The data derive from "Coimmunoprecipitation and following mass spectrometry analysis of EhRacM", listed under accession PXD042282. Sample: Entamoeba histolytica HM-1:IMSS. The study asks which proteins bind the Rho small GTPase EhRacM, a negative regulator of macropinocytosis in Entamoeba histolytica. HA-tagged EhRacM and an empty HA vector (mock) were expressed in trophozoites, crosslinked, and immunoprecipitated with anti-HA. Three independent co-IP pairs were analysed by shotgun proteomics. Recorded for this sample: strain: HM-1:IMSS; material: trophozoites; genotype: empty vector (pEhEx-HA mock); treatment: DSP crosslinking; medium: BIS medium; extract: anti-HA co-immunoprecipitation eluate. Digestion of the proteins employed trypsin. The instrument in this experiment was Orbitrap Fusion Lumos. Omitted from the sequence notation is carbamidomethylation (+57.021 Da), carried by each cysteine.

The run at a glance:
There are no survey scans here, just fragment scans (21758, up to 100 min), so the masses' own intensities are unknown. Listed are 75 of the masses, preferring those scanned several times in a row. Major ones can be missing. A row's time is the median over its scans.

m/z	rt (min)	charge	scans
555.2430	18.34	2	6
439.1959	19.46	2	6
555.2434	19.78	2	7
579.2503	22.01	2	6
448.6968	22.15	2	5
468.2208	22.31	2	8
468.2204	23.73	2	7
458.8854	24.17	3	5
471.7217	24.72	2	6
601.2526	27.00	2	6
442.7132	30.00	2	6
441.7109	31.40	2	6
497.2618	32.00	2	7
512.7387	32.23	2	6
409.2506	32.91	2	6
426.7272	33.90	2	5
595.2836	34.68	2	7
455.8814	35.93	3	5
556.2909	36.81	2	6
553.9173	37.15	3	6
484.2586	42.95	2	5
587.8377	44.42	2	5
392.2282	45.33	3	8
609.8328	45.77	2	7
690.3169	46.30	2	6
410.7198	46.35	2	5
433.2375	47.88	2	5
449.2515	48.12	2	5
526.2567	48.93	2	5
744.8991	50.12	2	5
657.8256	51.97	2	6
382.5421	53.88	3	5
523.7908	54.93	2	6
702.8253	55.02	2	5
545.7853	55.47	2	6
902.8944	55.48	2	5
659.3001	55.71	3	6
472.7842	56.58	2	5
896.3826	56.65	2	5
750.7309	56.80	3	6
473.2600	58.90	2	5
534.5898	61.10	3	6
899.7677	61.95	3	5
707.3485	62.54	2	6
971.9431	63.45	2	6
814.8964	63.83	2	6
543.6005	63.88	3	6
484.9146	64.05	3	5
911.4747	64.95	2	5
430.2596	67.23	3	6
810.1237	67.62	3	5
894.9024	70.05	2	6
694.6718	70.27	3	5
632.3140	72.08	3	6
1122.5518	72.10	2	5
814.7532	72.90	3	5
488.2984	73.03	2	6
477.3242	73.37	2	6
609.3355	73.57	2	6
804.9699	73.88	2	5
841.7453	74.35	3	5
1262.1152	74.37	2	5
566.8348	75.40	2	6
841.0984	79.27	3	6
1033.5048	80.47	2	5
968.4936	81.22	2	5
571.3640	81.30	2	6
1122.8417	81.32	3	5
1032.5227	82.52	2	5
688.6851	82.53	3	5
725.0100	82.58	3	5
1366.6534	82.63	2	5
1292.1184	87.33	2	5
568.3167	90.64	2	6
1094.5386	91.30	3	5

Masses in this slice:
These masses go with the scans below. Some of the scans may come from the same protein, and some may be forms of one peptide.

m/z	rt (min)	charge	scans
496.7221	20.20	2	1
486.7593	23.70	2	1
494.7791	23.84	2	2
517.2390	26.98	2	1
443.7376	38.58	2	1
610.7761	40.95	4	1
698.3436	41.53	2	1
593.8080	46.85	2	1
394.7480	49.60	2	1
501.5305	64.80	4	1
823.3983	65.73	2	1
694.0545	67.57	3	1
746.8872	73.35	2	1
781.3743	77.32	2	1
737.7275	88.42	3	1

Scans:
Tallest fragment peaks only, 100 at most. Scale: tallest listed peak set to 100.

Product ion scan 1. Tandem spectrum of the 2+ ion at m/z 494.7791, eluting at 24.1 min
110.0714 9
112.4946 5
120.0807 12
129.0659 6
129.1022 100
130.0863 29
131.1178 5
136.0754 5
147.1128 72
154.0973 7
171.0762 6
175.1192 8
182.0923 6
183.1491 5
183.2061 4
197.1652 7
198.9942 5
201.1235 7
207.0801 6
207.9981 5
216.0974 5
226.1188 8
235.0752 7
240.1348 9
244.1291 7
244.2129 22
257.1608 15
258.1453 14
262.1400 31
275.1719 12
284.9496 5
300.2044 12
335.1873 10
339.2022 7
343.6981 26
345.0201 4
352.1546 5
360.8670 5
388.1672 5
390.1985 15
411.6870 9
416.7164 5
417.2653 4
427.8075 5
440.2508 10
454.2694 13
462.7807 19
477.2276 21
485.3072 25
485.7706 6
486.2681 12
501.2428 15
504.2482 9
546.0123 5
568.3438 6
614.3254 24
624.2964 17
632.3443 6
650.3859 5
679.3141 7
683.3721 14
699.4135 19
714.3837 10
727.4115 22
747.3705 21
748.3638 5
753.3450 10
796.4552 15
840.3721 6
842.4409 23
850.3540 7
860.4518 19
Top candidate: KLDM[+15.9949]PIQK, 0.99
Source protein: Transmembrane protein (EHI_153160, C4LSA8)
Marked peaks: y1-H2O 129.10; y1 147.11; y1-NH3 130.09; y4 485.31; b7 842.44; y6 747.37; prec-CH4SO++ 462.78; y7 860.45; y7-CH4SO 796.46; y2-H2O 257.16; y6-CH4SO 683.37; y2-NH3 258.15; y2 275.17; prec-NH3++ 486.27; b4-CH4SO 440.25; b6 714.38; b4 504.25; b3-H2O 339.20; prec-H2O++ 485.77; y5 632.34; y5-CH4SO 568.34; b6-CH4SO 650.39

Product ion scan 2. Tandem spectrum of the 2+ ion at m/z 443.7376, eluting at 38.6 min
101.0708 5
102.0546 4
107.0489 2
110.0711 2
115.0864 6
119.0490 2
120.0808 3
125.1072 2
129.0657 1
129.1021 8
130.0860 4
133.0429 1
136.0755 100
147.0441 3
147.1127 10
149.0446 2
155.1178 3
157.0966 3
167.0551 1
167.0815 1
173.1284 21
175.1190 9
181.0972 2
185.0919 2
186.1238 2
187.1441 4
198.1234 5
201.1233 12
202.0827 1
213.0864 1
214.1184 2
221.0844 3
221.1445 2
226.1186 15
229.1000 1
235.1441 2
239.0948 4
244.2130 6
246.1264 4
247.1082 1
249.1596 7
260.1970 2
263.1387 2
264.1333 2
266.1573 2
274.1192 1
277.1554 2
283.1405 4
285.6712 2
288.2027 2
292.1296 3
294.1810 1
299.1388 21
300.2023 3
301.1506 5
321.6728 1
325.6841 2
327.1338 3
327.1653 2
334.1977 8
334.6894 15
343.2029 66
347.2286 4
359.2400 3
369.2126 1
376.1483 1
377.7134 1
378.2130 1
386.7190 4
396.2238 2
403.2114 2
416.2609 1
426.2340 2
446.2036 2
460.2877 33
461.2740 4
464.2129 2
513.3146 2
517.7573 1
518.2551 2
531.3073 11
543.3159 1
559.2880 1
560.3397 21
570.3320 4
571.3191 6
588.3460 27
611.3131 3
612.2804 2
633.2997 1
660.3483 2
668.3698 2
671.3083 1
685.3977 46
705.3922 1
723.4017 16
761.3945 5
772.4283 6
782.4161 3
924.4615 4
Top candidate: YYVNSIK, 0.99
Source protein: Transmembrane protein (EHI_153160, C4LSA8)
Marked peaks: immonium Y 136.08; a2 299.14; y5 560.34; y6 723.40; y1 147.11; y1-H2O 129.10; VNS internal 301.15; y4 461.27; y1-NH3 130.09; VNS-H2O internal 283.14; y3 347.23; b2 327.13; y2 260.20; YVNS internal 464.21; y6-H2O 705.39; y5-NH3 543.32
Probably co-isolated: LSPQTALR (2+, m/z 443.26): y1 175.12; b2 201.12; y2 288.20; y3 359.24; b4 426.23; y4 460.29; y5 588.35; y6 685.40; y7 772.43

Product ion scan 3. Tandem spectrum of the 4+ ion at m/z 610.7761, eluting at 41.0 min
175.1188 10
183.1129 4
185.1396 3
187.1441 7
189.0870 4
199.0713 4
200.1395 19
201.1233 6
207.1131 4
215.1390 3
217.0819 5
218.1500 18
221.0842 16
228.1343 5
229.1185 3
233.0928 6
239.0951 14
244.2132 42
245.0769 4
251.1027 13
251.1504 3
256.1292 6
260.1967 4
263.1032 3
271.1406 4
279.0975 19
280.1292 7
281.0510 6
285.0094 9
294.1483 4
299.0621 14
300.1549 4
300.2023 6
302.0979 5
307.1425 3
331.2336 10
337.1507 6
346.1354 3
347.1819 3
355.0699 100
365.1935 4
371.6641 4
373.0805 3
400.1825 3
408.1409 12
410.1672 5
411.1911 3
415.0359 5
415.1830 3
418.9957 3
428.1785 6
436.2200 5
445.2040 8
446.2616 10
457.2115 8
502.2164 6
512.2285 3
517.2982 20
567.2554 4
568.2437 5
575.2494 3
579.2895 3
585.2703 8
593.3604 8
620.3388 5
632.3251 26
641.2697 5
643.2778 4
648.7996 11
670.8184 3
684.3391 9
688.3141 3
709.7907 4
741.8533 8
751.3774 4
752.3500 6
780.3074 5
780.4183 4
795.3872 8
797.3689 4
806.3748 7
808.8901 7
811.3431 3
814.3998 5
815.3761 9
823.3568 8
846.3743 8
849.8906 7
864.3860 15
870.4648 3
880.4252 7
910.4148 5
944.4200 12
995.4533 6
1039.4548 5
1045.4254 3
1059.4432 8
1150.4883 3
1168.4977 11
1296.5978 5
Top candidate: NLHM[+15.9949]ETSESVKEEDYDADIAK, 0.99
Source protein: Transmembrane protein (EHI_153160, C4LSA8)
Marked peaks: y6 632.33; y5 517.30; a2 200.14; y2 218.15; y11++ 648.80; y10 1168.50; y4 446.26; y3 331.23; b14++ 823.36; y13++ 741.85; y7 795.39; y14++ 806.37; y15++ 849.89; y2-NH3 201.12; KEED internal 502.22; y8 910.41; y9 1039.45; b5 641.27; b2 228.13; y11 1296.60; DAD internal 302.10; b3 365.19; b6++ 371.66; ADI internal 300.15; y14-H2O++ 797.37; b4 512.23; y10-H2O 1150.49; b7-H2O 811.34; b7++ 415.18; b3-H2O 347.18; b9 1045.43
Probably co-isolated: YDEMVQYM[+15.9949]K (2+, m/z 611.76): b2 279.10; y2 294.15; b3 408.14; y3 457.21; y4 585.27; y5 684.34; y6 815.38; y7 944.42; y8 1059.44

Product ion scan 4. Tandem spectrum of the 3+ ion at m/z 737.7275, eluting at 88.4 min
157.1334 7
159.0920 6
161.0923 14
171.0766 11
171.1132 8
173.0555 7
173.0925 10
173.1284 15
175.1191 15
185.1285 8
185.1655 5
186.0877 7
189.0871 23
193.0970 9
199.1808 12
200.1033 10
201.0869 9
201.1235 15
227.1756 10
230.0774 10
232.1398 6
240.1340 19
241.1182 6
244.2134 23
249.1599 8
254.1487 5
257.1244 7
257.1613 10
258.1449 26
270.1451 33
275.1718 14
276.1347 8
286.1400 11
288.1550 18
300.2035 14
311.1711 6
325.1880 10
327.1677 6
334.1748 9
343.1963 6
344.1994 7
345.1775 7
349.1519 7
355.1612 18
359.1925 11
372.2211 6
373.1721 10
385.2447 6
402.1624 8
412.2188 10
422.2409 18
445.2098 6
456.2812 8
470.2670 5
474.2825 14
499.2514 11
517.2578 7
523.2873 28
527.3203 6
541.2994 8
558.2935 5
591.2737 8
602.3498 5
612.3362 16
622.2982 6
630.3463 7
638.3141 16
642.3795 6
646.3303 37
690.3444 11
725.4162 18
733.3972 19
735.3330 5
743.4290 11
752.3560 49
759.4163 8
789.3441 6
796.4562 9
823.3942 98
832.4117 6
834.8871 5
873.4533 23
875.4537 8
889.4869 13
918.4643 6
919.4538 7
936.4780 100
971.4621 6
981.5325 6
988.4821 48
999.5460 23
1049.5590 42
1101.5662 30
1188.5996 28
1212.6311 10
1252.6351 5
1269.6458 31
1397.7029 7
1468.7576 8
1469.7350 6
Top candidate: TSVAASLLAQGYILANDTFQK, 0.99
Source protein: RNA-binding protein, putative (EHI_053170, C4M3D4)
Marked peaks: y8 936.48; y7 823.39; y6 752.36; y9 1049.56; b3-H2O 270.15; y11 1269.65; y4 523.29; y2-NH3 258.14; b2 189.09; b11 999.55; b3 288.16; y3 422.24; b8-H2O 725.42; y5 638.31; b7-H2O 612.34; SL-CO internal 173.13; SL internal 201.12; a2 161.09; y2 275.17; LL-CO internal 199.18; b4 359.19; b2-H2O 171.08; b8 743.43; y12-H2O++ 690.34; b6-H2O 499.25; AQ internal 200.10; ND internal 230.08; b5-H2O 412.22; y2-H2O 257.16; y10 1212.63; LL internal 227.18; b9-H2O 796.46; GYI internal 334.17; FQ internal 276.13; ANDT internal 402.16; LA internal 185.13; VA internal 171.11; QG internal 186.09; QGY internal 349.15; y8-NH3 919.45; b6 517.26; AQG internal 257.12; y12 1397.70; b7 630.35; LA-CO internal 157.13; AASL internal 343.20; ASLL internal 385.24; b11-H2O 981.53; y8-H2O 918.46; a7 602.35; y6-NH3 735.33

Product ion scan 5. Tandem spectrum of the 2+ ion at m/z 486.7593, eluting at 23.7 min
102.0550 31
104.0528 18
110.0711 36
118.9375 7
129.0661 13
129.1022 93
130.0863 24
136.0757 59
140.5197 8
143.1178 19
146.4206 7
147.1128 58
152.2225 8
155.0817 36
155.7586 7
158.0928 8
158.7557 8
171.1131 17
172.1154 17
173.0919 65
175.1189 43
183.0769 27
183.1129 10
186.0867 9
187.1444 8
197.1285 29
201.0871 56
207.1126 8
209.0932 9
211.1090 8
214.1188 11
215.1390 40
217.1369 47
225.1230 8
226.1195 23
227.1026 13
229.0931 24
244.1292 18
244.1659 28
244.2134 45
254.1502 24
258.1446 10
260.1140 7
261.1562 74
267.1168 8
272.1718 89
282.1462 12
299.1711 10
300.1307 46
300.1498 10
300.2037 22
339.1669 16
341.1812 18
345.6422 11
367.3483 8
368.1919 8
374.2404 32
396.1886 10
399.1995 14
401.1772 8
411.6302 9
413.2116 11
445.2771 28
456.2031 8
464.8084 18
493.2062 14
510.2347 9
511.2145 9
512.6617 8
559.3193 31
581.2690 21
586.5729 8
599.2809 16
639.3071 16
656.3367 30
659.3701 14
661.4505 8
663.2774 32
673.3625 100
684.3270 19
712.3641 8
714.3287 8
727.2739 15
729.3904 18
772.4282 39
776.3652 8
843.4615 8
Top candidate: EAVNNAINK, 0.99
Source protein: Transmembrane protein (EHI_153160, C4LSA8)
Marked peaks: y6 673.36; y1-H2O 129.10; y2 261.16; a2 173.09; y1 147.11; b2 201.09; NNA internal 300.13; y7 772.43; y3 374.24; a1 102.06; y5 559.32; y6-NH3 656.34; y4 445.28; b2-H2O 183.08; y1-NH3 130.09; b6-H2O 581.27; y2-NH3 244.13; b6 599.28; AVNN internal 399.20; b3-H2O 282.15; NNAI internal 413.21; b4-H2O 396.19; NAI internal 299.17; b5-H2O 510.23; b5-NH3 511.21; b7 712.36; y8 843.46

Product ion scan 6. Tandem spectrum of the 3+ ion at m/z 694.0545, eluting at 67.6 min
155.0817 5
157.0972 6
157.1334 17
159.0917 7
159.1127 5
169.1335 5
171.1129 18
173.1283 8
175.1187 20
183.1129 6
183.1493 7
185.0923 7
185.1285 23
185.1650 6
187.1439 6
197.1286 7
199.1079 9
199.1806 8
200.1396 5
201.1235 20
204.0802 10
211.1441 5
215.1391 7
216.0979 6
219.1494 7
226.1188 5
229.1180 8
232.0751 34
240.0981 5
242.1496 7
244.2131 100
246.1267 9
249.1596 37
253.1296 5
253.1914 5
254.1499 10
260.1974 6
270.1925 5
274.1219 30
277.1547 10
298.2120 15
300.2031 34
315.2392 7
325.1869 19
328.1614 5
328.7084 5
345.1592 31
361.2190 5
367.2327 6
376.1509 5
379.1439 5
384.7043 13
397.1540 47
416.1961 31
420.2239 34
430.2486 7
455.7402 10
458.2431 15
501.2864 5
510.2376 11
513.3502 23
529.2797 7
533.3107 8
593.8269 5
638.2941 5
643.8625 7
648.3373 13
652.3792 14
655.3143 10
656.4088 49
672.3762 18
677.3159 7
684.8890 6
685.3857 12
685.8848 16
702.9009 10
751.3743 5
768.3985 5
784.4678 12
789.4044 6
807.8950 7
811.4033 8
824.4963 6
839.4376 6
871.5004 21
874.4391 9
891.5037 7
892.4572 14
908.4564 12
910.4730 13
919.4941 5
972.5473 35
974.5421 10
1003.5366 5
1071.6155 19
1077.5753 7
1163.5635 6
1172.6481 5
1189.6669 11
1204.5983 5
Top candidate: QQINNGIAAVVTSQPVVSVR, 0.99
Source protein: RNA-binding protein, putative (EHI_053170, C4M3D4)
Marked peaks: y6 656.41; y9 972.55; y8 871.50; y1 175.12; y10 1071.62; b9-H2O 892.46; b9 910.47; y7 784.47; b6 655.31; b8 839.44; b7-NH3 751.37; b2-NH3 240.10; b6-NH3 638.29; y6++ 328.71; b7 768.40; y3 361.22

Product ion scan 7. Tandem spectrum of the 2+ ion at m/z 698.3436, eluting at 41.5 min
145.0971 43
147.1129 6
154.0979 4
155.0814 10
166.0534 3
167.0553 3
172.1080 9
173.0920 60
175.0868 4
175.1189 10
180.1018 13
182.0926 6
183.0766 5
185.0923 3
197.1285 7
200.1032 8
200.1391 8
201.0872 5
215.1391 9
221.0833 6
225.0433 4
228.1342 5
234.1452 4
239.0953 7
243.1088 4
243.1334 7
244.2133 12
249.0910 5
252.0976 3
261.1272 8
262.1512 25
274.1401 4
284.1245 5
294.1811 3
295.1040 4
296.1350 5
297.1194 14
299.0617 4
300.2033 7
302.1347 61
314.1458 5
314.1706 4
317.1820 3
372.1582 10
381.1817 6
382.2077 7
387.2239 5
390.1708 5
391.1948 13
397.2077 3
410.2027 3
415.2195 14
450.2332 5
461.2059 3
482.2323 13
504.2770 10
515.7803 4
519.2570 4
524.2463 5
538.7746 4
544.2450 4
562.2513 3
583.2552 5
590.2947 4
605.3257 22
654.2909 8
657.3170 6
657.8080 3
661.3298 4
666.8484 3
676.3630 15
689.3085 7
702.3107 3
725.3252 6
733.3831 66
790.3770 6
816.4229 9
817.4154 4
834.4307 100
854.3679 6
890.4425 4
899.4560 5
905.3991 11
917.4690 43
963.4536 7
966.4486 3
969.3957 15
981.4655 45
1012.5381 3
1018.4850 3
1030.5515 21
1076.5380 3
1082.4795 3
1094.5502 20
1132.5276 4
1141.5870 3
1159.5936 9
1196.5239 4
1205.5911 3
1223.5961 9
Top candidate: TAELM[+15.9949]TGATLESR, 0.99
Source protein: RNA-binding protein, putative (EHI_053170, C4M3D4)
Marked peaks: y8 834.43; y7 733.38; b3 302.13; b2 173.09; y9 981.47; y9-CH4SO 917.47; a2 145.10; y2 262.15; y5 605.33; y10-CH4SO 1030.55; y10 1094.55; y6 676.36; b4 415.22; y3 391.19; y9-H2O++ 482.23; b2-H2O 155.08; y1 175.12; ELM[+15.9949]-H2O internal 372.16; y4 504.28; y8-H2O 816.42; y11 1223.60; TL internal 215.14; y11-CH4SO 1159.59; LM[+15.9949] internal 261.13; y9-H2O 963.45; EL internal 243.13; TL-H2O internal 197.13; b3-H2O 284.12; AE-H2O internal 183.08; M[+15.9949]T internal 249.09; ELM[+15.9949] internal 390.17; AE internal 201.09; a4 387.22; b5-H2O 544.25; y10-H2O++ 538.77; a3 274.14; AEL internal 314.17; b4-H2O 397.21; b7-H2O 702.31; y11-H2O 1205.59; b5 562.25; y10-H2O 1076.54; AELM[+15.9949] internal 461.21

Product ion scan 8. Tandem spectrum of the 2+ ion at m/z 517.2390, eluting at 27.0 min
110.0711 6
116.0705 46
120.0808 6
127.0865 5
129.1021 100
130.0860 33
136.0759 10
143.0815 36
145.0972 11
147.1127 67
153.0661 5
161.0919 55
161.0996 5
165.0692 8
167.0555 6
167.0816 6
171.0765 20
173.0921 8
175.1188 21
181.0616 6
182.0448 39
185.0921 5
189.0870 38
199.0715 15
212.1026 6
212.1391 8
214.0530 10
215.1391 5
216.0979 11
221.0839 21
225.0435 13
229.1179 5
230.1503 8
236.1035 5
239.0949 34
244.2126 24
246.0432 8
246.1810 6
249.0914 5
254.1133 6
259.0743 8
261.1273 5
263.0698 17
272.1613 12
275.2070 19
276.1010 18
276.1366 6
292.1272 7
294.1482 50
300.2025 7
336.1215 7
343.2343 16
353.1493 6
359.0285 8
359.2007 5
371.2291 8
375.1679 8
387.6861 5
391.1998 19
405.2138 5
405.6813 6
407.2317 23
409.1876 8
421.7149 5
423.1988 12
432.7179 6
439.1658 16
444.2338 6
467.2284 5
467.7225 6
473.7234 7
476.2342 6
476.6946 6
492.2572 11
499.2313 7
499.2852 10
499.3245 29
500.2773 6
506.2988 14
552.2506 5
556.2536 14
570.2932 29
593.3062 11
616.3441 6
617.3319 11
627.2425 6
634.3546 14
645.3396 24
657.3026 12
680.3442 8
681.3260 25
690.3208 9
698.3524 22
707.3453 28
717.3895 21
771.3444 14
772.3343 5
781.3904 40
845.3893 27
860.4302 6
Top candidate: STM[+15.9949]QYIM[+15.9949]K, 0.99
Source protein: Transmembrane protein (EHI_153160, C4LSA8)
Marked peaks: y1-H2O 129.10; y1 147.11; a2 161.09; y2 294.15; y6-CH4SO 781.39; b2 189.09; y1-NH3 130.09; y4 570.29; y6 845.39; y5-NH3 681.33; y3 407.23; y5 698.35; b2-H2O 171.08; y6-CH4SO++ 391.20; M[+15.9949]QY internal 439.17; y3-CH4SO 343.23; y4-CH4SO 506.30; y5-CH4SO 634.35; y6++ 423.20; immonium Y 136.08; y2-CH4SO 230.15; y7++ 473.72; b3 336.12; y2-H2O 276.14; b5 627.24; M[+15.9949]QYI internal 552.25; QYI internal 405.21
Probably co-isolated: DM[+15.9949]NTFSM[+15.9949]R (2+, m/z 517.21): y1 175.12; b2 263.07; y3 409.19; y4 556.25; y5 657.30; y6 771.34

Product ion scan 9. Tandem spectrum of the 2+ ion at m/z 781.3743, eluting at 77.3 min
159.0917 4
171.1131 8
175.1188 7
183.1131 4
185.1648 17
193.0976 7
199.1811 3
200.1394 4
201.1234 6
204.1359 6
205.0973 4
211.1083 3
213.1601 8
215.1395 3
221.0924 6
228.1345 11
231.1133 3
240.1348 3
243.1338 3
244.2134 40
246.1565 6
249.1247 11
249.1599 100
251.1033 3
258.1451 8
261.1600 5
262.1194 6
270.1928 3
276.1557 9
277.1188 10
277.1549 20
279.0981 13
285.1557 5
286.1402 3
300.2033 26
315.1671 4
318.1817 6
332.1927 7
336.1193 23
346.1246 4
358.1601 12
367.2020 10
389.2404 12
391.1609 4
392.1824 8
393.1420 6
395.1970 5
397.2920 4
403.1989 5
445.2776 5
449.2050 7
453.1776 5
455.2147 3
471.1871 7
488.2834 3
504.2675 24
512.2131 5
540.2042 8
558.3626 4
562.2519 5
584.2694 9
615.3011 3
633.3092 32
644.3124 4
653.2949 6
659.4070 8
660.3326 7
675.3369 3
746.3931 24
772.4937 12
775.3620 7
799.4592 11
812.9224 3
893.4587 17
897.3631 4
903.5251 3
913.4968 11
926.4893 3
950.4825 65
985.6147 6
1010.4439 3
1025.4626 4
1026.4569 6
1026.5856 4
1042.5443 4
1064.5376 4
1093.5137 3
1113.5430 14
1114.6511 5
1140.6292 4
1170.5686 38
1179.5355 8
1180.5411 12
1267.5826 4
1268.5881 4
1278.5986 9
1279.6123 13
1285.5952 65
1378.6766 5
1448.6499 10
Top candidate: LYDGYGFIEDLEK, 0.99
Source protein: Transmembrane protein (EHI_153160, C4LSA8)
Marked peaks: a2 249.16; y11 1285.60; y8 950.48; y10 1170.57; y5 633.31; y6 746.39; y4 504.27; YDG internal 336.12; b2 277.15; y7 893.46; y9 1113.54; YD internal 279.10; IED internal 358.16; y3 389.24; y12 1448.65; y2 276.16; y2-H2O 258.15; b3 392.18; GY-CO internal 193.10; b4 449.21; GY internal 221.09; DGYG internal 393.14; GFI internal 318.18; FI internal 261.16; b11-H2O 1268.59; GF internal 205.10; y11-H2O 1267.58; IE internal 243.13; IE-CO internal 215.14; YD-CO internal 251.10; y5-H2O 615.30

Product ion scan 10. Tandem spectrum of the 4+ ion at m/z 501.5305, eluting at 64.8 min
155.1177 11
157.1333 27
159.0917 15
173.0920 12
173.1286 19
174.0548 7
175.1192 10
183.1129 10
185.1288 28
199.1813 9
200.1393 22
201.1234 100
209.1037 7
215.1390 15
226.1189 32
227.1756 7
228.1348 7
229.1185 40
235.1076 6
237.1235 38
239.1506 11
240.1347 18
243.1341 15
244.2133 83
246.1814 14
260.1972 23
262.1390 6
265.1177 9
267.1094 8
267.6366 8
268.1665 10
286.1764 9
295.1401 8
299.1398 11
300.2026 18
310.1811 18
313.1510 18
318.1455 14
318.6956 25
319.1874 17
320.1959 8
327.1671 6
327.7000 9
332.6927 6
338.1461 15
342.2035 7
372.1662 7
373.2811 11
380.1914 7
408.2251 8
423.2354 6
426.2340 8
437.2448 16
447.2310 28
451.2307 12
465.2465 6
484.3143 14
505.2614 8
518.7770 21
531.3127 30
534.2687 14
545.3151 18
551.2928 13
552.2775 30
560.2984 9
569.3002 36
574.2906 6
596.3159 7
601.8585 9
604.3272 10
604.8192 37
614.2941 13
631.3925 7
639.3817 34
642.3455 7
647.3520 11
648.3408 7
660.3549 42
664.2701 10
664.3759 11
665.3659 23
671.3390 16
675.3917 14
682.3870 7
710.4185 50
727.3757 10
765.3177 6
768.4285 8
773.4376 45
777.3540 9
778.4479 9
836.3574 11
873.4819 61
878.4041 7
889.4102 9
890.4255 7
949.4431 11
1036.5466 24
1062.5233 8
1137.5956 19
Top candidate: QKPQSILATYYAHEILK, 0.99
Source protein: Transmembrane protein (EHI_153160, C4LSA8)
Marked peaks: y7 873.48; y6 710.42; y10++ 604.82; b5 569.30; y5 639.38; b5-NH3 552.28; y8 1036.55; y2 260.20; b6-NH3 665.37; y8++ 518.78; y9 1137.60; PQS internal 313.15; b2-NH3 240.13; y7++ 437.24; AHE internal 338.15; y4-H2O 484.31; b5-H2O 551.29; AHEI internal 451.23; b2-H2O 239.15; b6-H2O 664.38; y3 373.28; b11++ 647.35; LAT-H2O internal 268.17; LAT internal 286.18; y9-H2O++ 560.30; b7-NH3 778.45; PQS-H2O internal 295.14; PQSI internal 426.23; y5++ 320.20; YAH internal 372.17; b6 682.39; HEI internal 380.19; b6-H2O++ 332.69; b4-NH3 465.25

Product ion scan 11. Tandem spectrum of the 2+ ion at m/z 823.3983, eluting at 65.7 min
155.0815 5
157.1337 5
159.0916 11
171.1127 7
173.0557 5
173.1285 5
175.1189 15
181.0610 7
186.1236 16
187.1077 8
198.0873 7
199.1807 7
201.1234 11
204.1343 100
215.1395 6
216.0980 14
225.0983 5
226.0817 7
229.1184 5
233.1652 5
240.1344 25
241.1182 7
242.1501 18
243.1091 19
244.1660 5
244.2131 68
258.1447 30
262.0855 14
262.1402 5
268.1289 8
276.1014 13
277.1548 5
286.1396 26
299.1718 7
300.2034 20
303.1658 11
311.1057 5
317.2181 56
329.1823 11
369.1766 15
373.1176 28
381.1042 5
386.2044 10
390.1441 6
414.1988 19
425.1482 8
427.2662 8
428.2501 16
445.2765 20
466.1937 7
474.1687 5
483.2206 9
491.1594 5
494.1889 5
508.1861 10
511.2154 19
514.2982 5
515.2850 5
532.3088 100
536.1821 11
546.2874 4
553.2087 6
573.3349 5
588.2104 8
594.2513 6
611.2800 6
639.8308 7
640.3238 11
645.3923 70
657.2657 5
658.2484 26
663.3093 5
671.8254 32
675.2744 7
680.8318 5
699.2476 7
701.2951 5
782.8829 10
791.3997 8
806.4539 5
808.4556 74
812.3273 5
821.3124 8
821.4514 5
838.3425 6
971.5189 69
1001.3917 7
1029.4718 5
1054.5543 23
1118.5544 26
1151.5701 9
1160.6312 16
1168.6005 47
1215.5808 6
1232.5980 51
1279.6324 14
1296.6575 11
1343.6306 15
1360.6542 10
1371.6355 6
Top candidate: N[+0.9840]GIQNM[+15.9949]YYLSQLGK, 0.98
Source protein: Transmembrane protein (EHI_153160, C4LSA8)
Marked peaks: y2 204.13; y5 532.31; y7 808.46; y6 645.39; y8 971.52; y3 317.22; y10 1232.60; y10-CH4SO 1168.60; y11-H2O++ 671.83; a3 258.14; b3 286.14; y9 1118.55; b6-NH3 658.25; y9-CH4SO 1054.55; y4 445.28; QN internal 243.11; b5-NH3 511.22; b4 414.20; IQ internal 242.15; y2-H2O 186.12; y4-NH3 428.25; y11-NH3 1343.63; SQ internal 216.10; NM[+15.9949] internal 262.09; LSQ internal 329.18; y11-CH4SO 1296.66; LS internal 201.12; y11 1360.65; a4 386.20; b7-NH3 821.31; prec-CH4SO++ 791.40; b3-H2O 268.13; NM[+15.9949]YY internal 588.21; NM[+15.9949]Y internal 425.15; y4-H2O 427.27; y2-NH3 187.11; SQ-H2O internal 198.09; GI internal 171.11; GIQ internal 299.17; b6 675.27; b7 838.34; b6-CH4SO 611.28; QNM[+15.9949] internal 390.14; y10-NH3 1215.58; QNM[+15.9949]Y internal 553.21; y5-NH3 515.29; b2 173.06; LS-CO internal 173.13; y11++ 680.83; YL internal 277.15; b6-H2O 657.27; M[+15.9949]YY internal 474.17; M[+15.9949]Y internal 311.11; y5-H2O 514.30

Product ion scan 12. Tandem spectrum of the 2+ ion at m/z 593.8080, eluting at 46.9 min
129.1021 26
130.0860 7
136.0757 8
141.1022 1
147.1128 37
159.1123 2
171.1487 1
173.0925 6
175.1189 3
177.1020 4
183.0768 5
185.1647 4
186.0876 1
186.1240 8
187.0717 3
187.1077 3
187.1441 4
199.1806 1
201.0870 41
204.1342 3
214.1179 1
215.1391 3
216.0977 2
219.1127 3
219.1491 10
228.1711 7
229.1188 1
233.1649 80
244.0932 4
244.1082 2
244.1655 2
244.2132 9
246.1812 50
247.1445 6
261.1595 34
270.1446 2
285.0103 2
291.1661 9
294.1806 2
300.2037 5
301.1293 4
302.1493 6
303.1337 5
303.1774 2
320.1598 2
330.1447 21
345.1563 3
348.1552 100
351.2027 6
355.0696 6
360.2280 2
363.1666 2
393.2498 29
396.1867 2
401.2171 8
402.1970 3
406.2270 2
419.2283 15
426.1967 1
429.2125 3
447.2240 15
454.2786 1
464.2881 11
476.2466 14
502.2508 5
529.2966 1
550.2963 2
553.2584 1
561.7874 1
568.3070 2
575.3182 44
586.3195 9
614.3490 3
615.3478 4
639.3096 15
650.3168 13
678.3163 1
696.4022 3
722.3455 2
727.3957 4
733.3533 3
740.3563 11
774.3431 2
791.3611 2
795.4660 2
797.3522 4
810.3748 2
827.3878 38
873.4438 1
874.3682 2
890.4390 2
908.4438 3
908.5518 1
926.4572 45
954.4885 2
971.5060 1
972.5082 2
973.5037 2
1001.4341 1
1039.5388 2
Top candidate: FIVSTYGQSGK, 0.99
Source protein: Uncharacterized protein (EHI_020330, C4M7U5)
Marked peaks: a2 233.16; y9 926.46; y8 827.39; y1 147.11; b2 261.16; y1-H2O 129.10; y4 419.23; y6 639.31; y5 476.25; y7 740.36; y3 291.17; y4-H2O 401.22; y2-H2O 186.12; immonium Y 136.08; y1-NH3 130.09; y2 204.13; y2-NH3 187.11; y9-H2O 908.44; y4-NH3 402.20; b3 360.23; y10 1039.54; y6++ 320.16; y7-H2O 722.35

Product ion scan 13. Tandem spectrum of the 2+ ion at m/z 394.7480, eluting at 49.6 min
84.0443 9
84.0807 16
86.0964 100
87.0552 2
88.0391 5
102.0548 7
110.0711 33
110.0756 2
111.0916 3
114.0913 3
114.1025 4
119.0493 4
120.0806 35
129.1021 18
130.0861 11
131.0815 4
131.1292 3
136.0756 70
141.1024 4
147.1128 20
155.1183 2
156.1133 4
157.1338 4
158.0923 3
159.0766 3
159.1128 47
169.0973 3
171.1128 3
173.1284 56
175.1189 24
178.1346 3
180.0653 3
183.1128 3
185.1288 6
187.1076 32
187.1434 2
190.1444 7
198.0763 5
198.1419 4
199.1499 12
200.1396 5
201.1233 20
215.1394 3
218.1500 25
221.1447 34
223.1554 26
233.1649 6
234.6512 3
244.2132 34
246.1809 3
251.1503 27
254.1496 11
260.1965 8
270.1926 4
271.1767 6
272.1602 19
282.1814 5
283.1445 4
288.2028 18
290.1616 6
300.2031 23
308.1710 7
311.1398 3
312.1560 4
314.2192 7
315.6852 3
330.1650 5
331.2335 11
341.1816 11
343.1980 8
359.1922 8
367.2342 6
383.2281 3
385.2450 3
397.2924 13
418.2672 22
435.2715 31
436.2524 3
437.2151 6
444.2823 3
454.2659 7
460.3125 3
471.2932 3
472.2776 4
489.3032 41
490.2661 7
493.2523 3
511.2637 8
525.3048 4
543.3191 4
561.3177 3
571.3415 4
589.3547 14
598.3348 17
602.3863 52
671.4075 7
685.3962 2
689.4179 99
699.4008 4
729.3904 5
Top candidate: VSLASLAK, 0.99
Source protein: Transmembrane protein (EHI_153160, C4LSA8)
Marked peaks: immonium L/I 86.10; y7 689.42; y6 602.39; a2 159.11; y5 489.30; b2 187.11; y2 218.15; y4 418.27; y1 147.11; y2-NH3 201.12; SLA internal 272.16; y1-H2O 129.10; immonium K-NH3 84.08; y3 331.23; y1-NH3 130.09; SLA-H2O internal 254.15; ASLA internal 343.20; SLAS internal 359.19; y7-H2O 671.41; y2-H2O 200.14; b3-H2O 282.18; y5-NH3 472.28; b6 571.34; LASL internal 385.25; b2-H2O 169.10; y5-H2O 471.29

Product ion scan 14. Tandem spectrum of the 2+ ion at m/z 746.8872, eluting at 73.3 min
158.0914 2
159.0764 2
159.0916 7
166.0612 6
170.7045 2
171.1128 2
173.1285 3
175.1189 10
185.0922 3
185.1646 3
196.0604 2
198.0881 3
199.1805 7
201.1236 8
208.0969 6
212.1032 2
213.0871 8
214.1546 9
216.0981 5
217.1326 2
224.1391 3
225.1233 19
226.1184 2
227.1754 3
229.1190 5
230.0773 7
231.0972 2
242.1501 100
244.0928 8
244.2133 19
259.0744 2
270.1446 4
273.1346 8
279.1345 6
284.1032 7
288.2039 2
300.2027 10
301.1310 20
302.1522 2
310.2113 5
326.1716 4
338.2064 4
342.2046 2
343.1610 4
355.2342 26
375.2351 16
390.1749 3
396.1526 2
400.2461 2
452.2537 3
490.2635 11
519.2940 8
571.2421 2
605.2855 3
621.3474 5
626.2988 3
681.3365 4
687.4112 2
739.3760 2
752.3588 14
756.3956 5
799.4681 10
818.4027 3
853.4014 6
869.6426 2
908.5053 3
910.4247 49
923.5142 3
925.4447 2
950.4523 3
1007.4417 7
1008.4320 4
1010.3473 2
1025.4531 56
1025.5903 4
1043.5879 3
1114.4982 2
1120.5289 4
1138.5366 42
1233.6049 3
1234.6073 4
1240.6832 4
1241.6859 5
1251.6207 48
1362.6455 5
Top candidate: LQLLDGTFDDSLR, 0.99
Source protein: Transmembrane protein (EHI_153160, C4LSA8)
Marked peaks: b2 242.15; y9 1025.45; y8 910.42; y11 1251.62; y10 1138.54; b3 355.23; b2-NH3 225.12; y3 375.24; y6 752.36; y4 490.26; y1 175.12; a2 214.15; SL internal 201.12; LL-CO internal 199.18; y9-H2O 1007.44; y7 853.40; LD internal 229.12; y12-NH3 1362.65; y12-H2O++ 681.34; y11-H2O iso1 1234.61; b3-NH3 338.21; y10-H2O 1120.53; y9-NH3 1008.43; LL internal 227.18; y11-H2O 1233.60; SL-CO internal 173.13; y5 605.29; b2-H2O 224.14; GT internal 159.08; y2 288.20; LLD internal 342.20; y1-NH3 158.09

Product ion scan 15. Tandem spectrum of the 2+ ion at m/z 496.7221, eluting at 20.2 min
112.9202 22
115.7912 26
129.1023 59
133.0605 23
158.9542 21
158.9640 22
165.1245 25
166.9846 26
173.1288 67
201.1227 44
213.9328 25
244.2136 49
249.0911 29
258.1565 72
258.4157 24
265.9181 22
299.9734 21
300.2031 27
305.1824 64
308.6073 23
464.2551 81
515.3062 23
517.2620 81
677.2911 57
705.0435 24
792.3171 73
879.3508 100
Top candidate: LSDCPDGTK, 0.99
Source protein: RNA-binding protein, putative (EHI_053170, C4M3D4)
Marked peaks: y8 879.35; y5 517.26; y7 792.32; a2 173.13; y3 305.18; y1-H2O 129.10; y6 677.29; b2 201.12

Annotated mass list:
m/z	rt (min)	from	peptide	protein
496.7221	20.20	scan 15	LSDCPDGTK	RNA-binding protein, putative (C4M3D4)
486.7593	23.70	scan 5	EAVNNAINK	Transmembrane protein (C4LSA8)
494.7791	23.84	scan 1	KLDM[+15.9949]PIQK	Transmembrane protein (C4LSA8)
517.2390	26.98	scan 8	STM[+15.9949]QYIM[+15.9949]K	Transmembrane protein (C4LSA8)
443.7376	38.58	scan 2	YYVNSIK	Transmembrane protein (C4LSA8)
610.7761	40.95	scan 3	NLHM[+15.9949]ETSESVKEEDYDADIAK	Transmembrane protein (C4LSA8)
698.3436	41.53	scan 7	TAELM[+15.9949]TGATLESR	RNA-binding protein, putative (C4M3D4)
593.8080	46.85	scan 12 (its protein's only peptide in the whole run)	FIVSTYGQSGK	Uncharacterized protein (C4M7U5) (rests on one peptide)
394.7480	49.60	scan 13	VSLASLAK	Transmembrane protein (C4LSA8)
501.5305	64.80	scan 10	QKPQSILATYYAHEILK	Transmembrane protein (C4LSA8)
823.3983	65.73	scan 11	N[+0.9840]GIQNM[+15.9949]YYLSQLGK	Transmembrane protein (C4LSA8)
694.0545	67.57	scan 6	QQINNGIAAVVTSQPVVSVR	RNA-binding protein, putative (C4M3D4)
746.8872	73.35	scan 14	LQLLDGTFDDSLR	Transmembrane protein (C4LSA8)
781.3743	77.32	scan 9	LYDGYGFIEDLEK	Transmembrane protein (C4LSA8)
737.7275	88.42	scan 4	TSVAASLLAQGYILANDTFQK	RNA-binding protein, putative (C4M3D4)

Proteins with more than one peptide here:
- Scans 1, 2, 3, 5, 8, 9, 10, 11, 13 and 14: 10 peptides of Transmembrane protein (EHI_153160, C4LSA8). These scans cover residues 95-101, 103-137, 147-159, 188-204, 267-275, 283-295, 313-328 and 581-588 of its 593 residues.
- Scans 4, 6, 7 and 15: 4 peptides of RNA-binding protein, putative (EHI_053170, C4M3D4). These scans cover residues 39-47, 61-73, 112-132 and 216-235 of its 337 residues.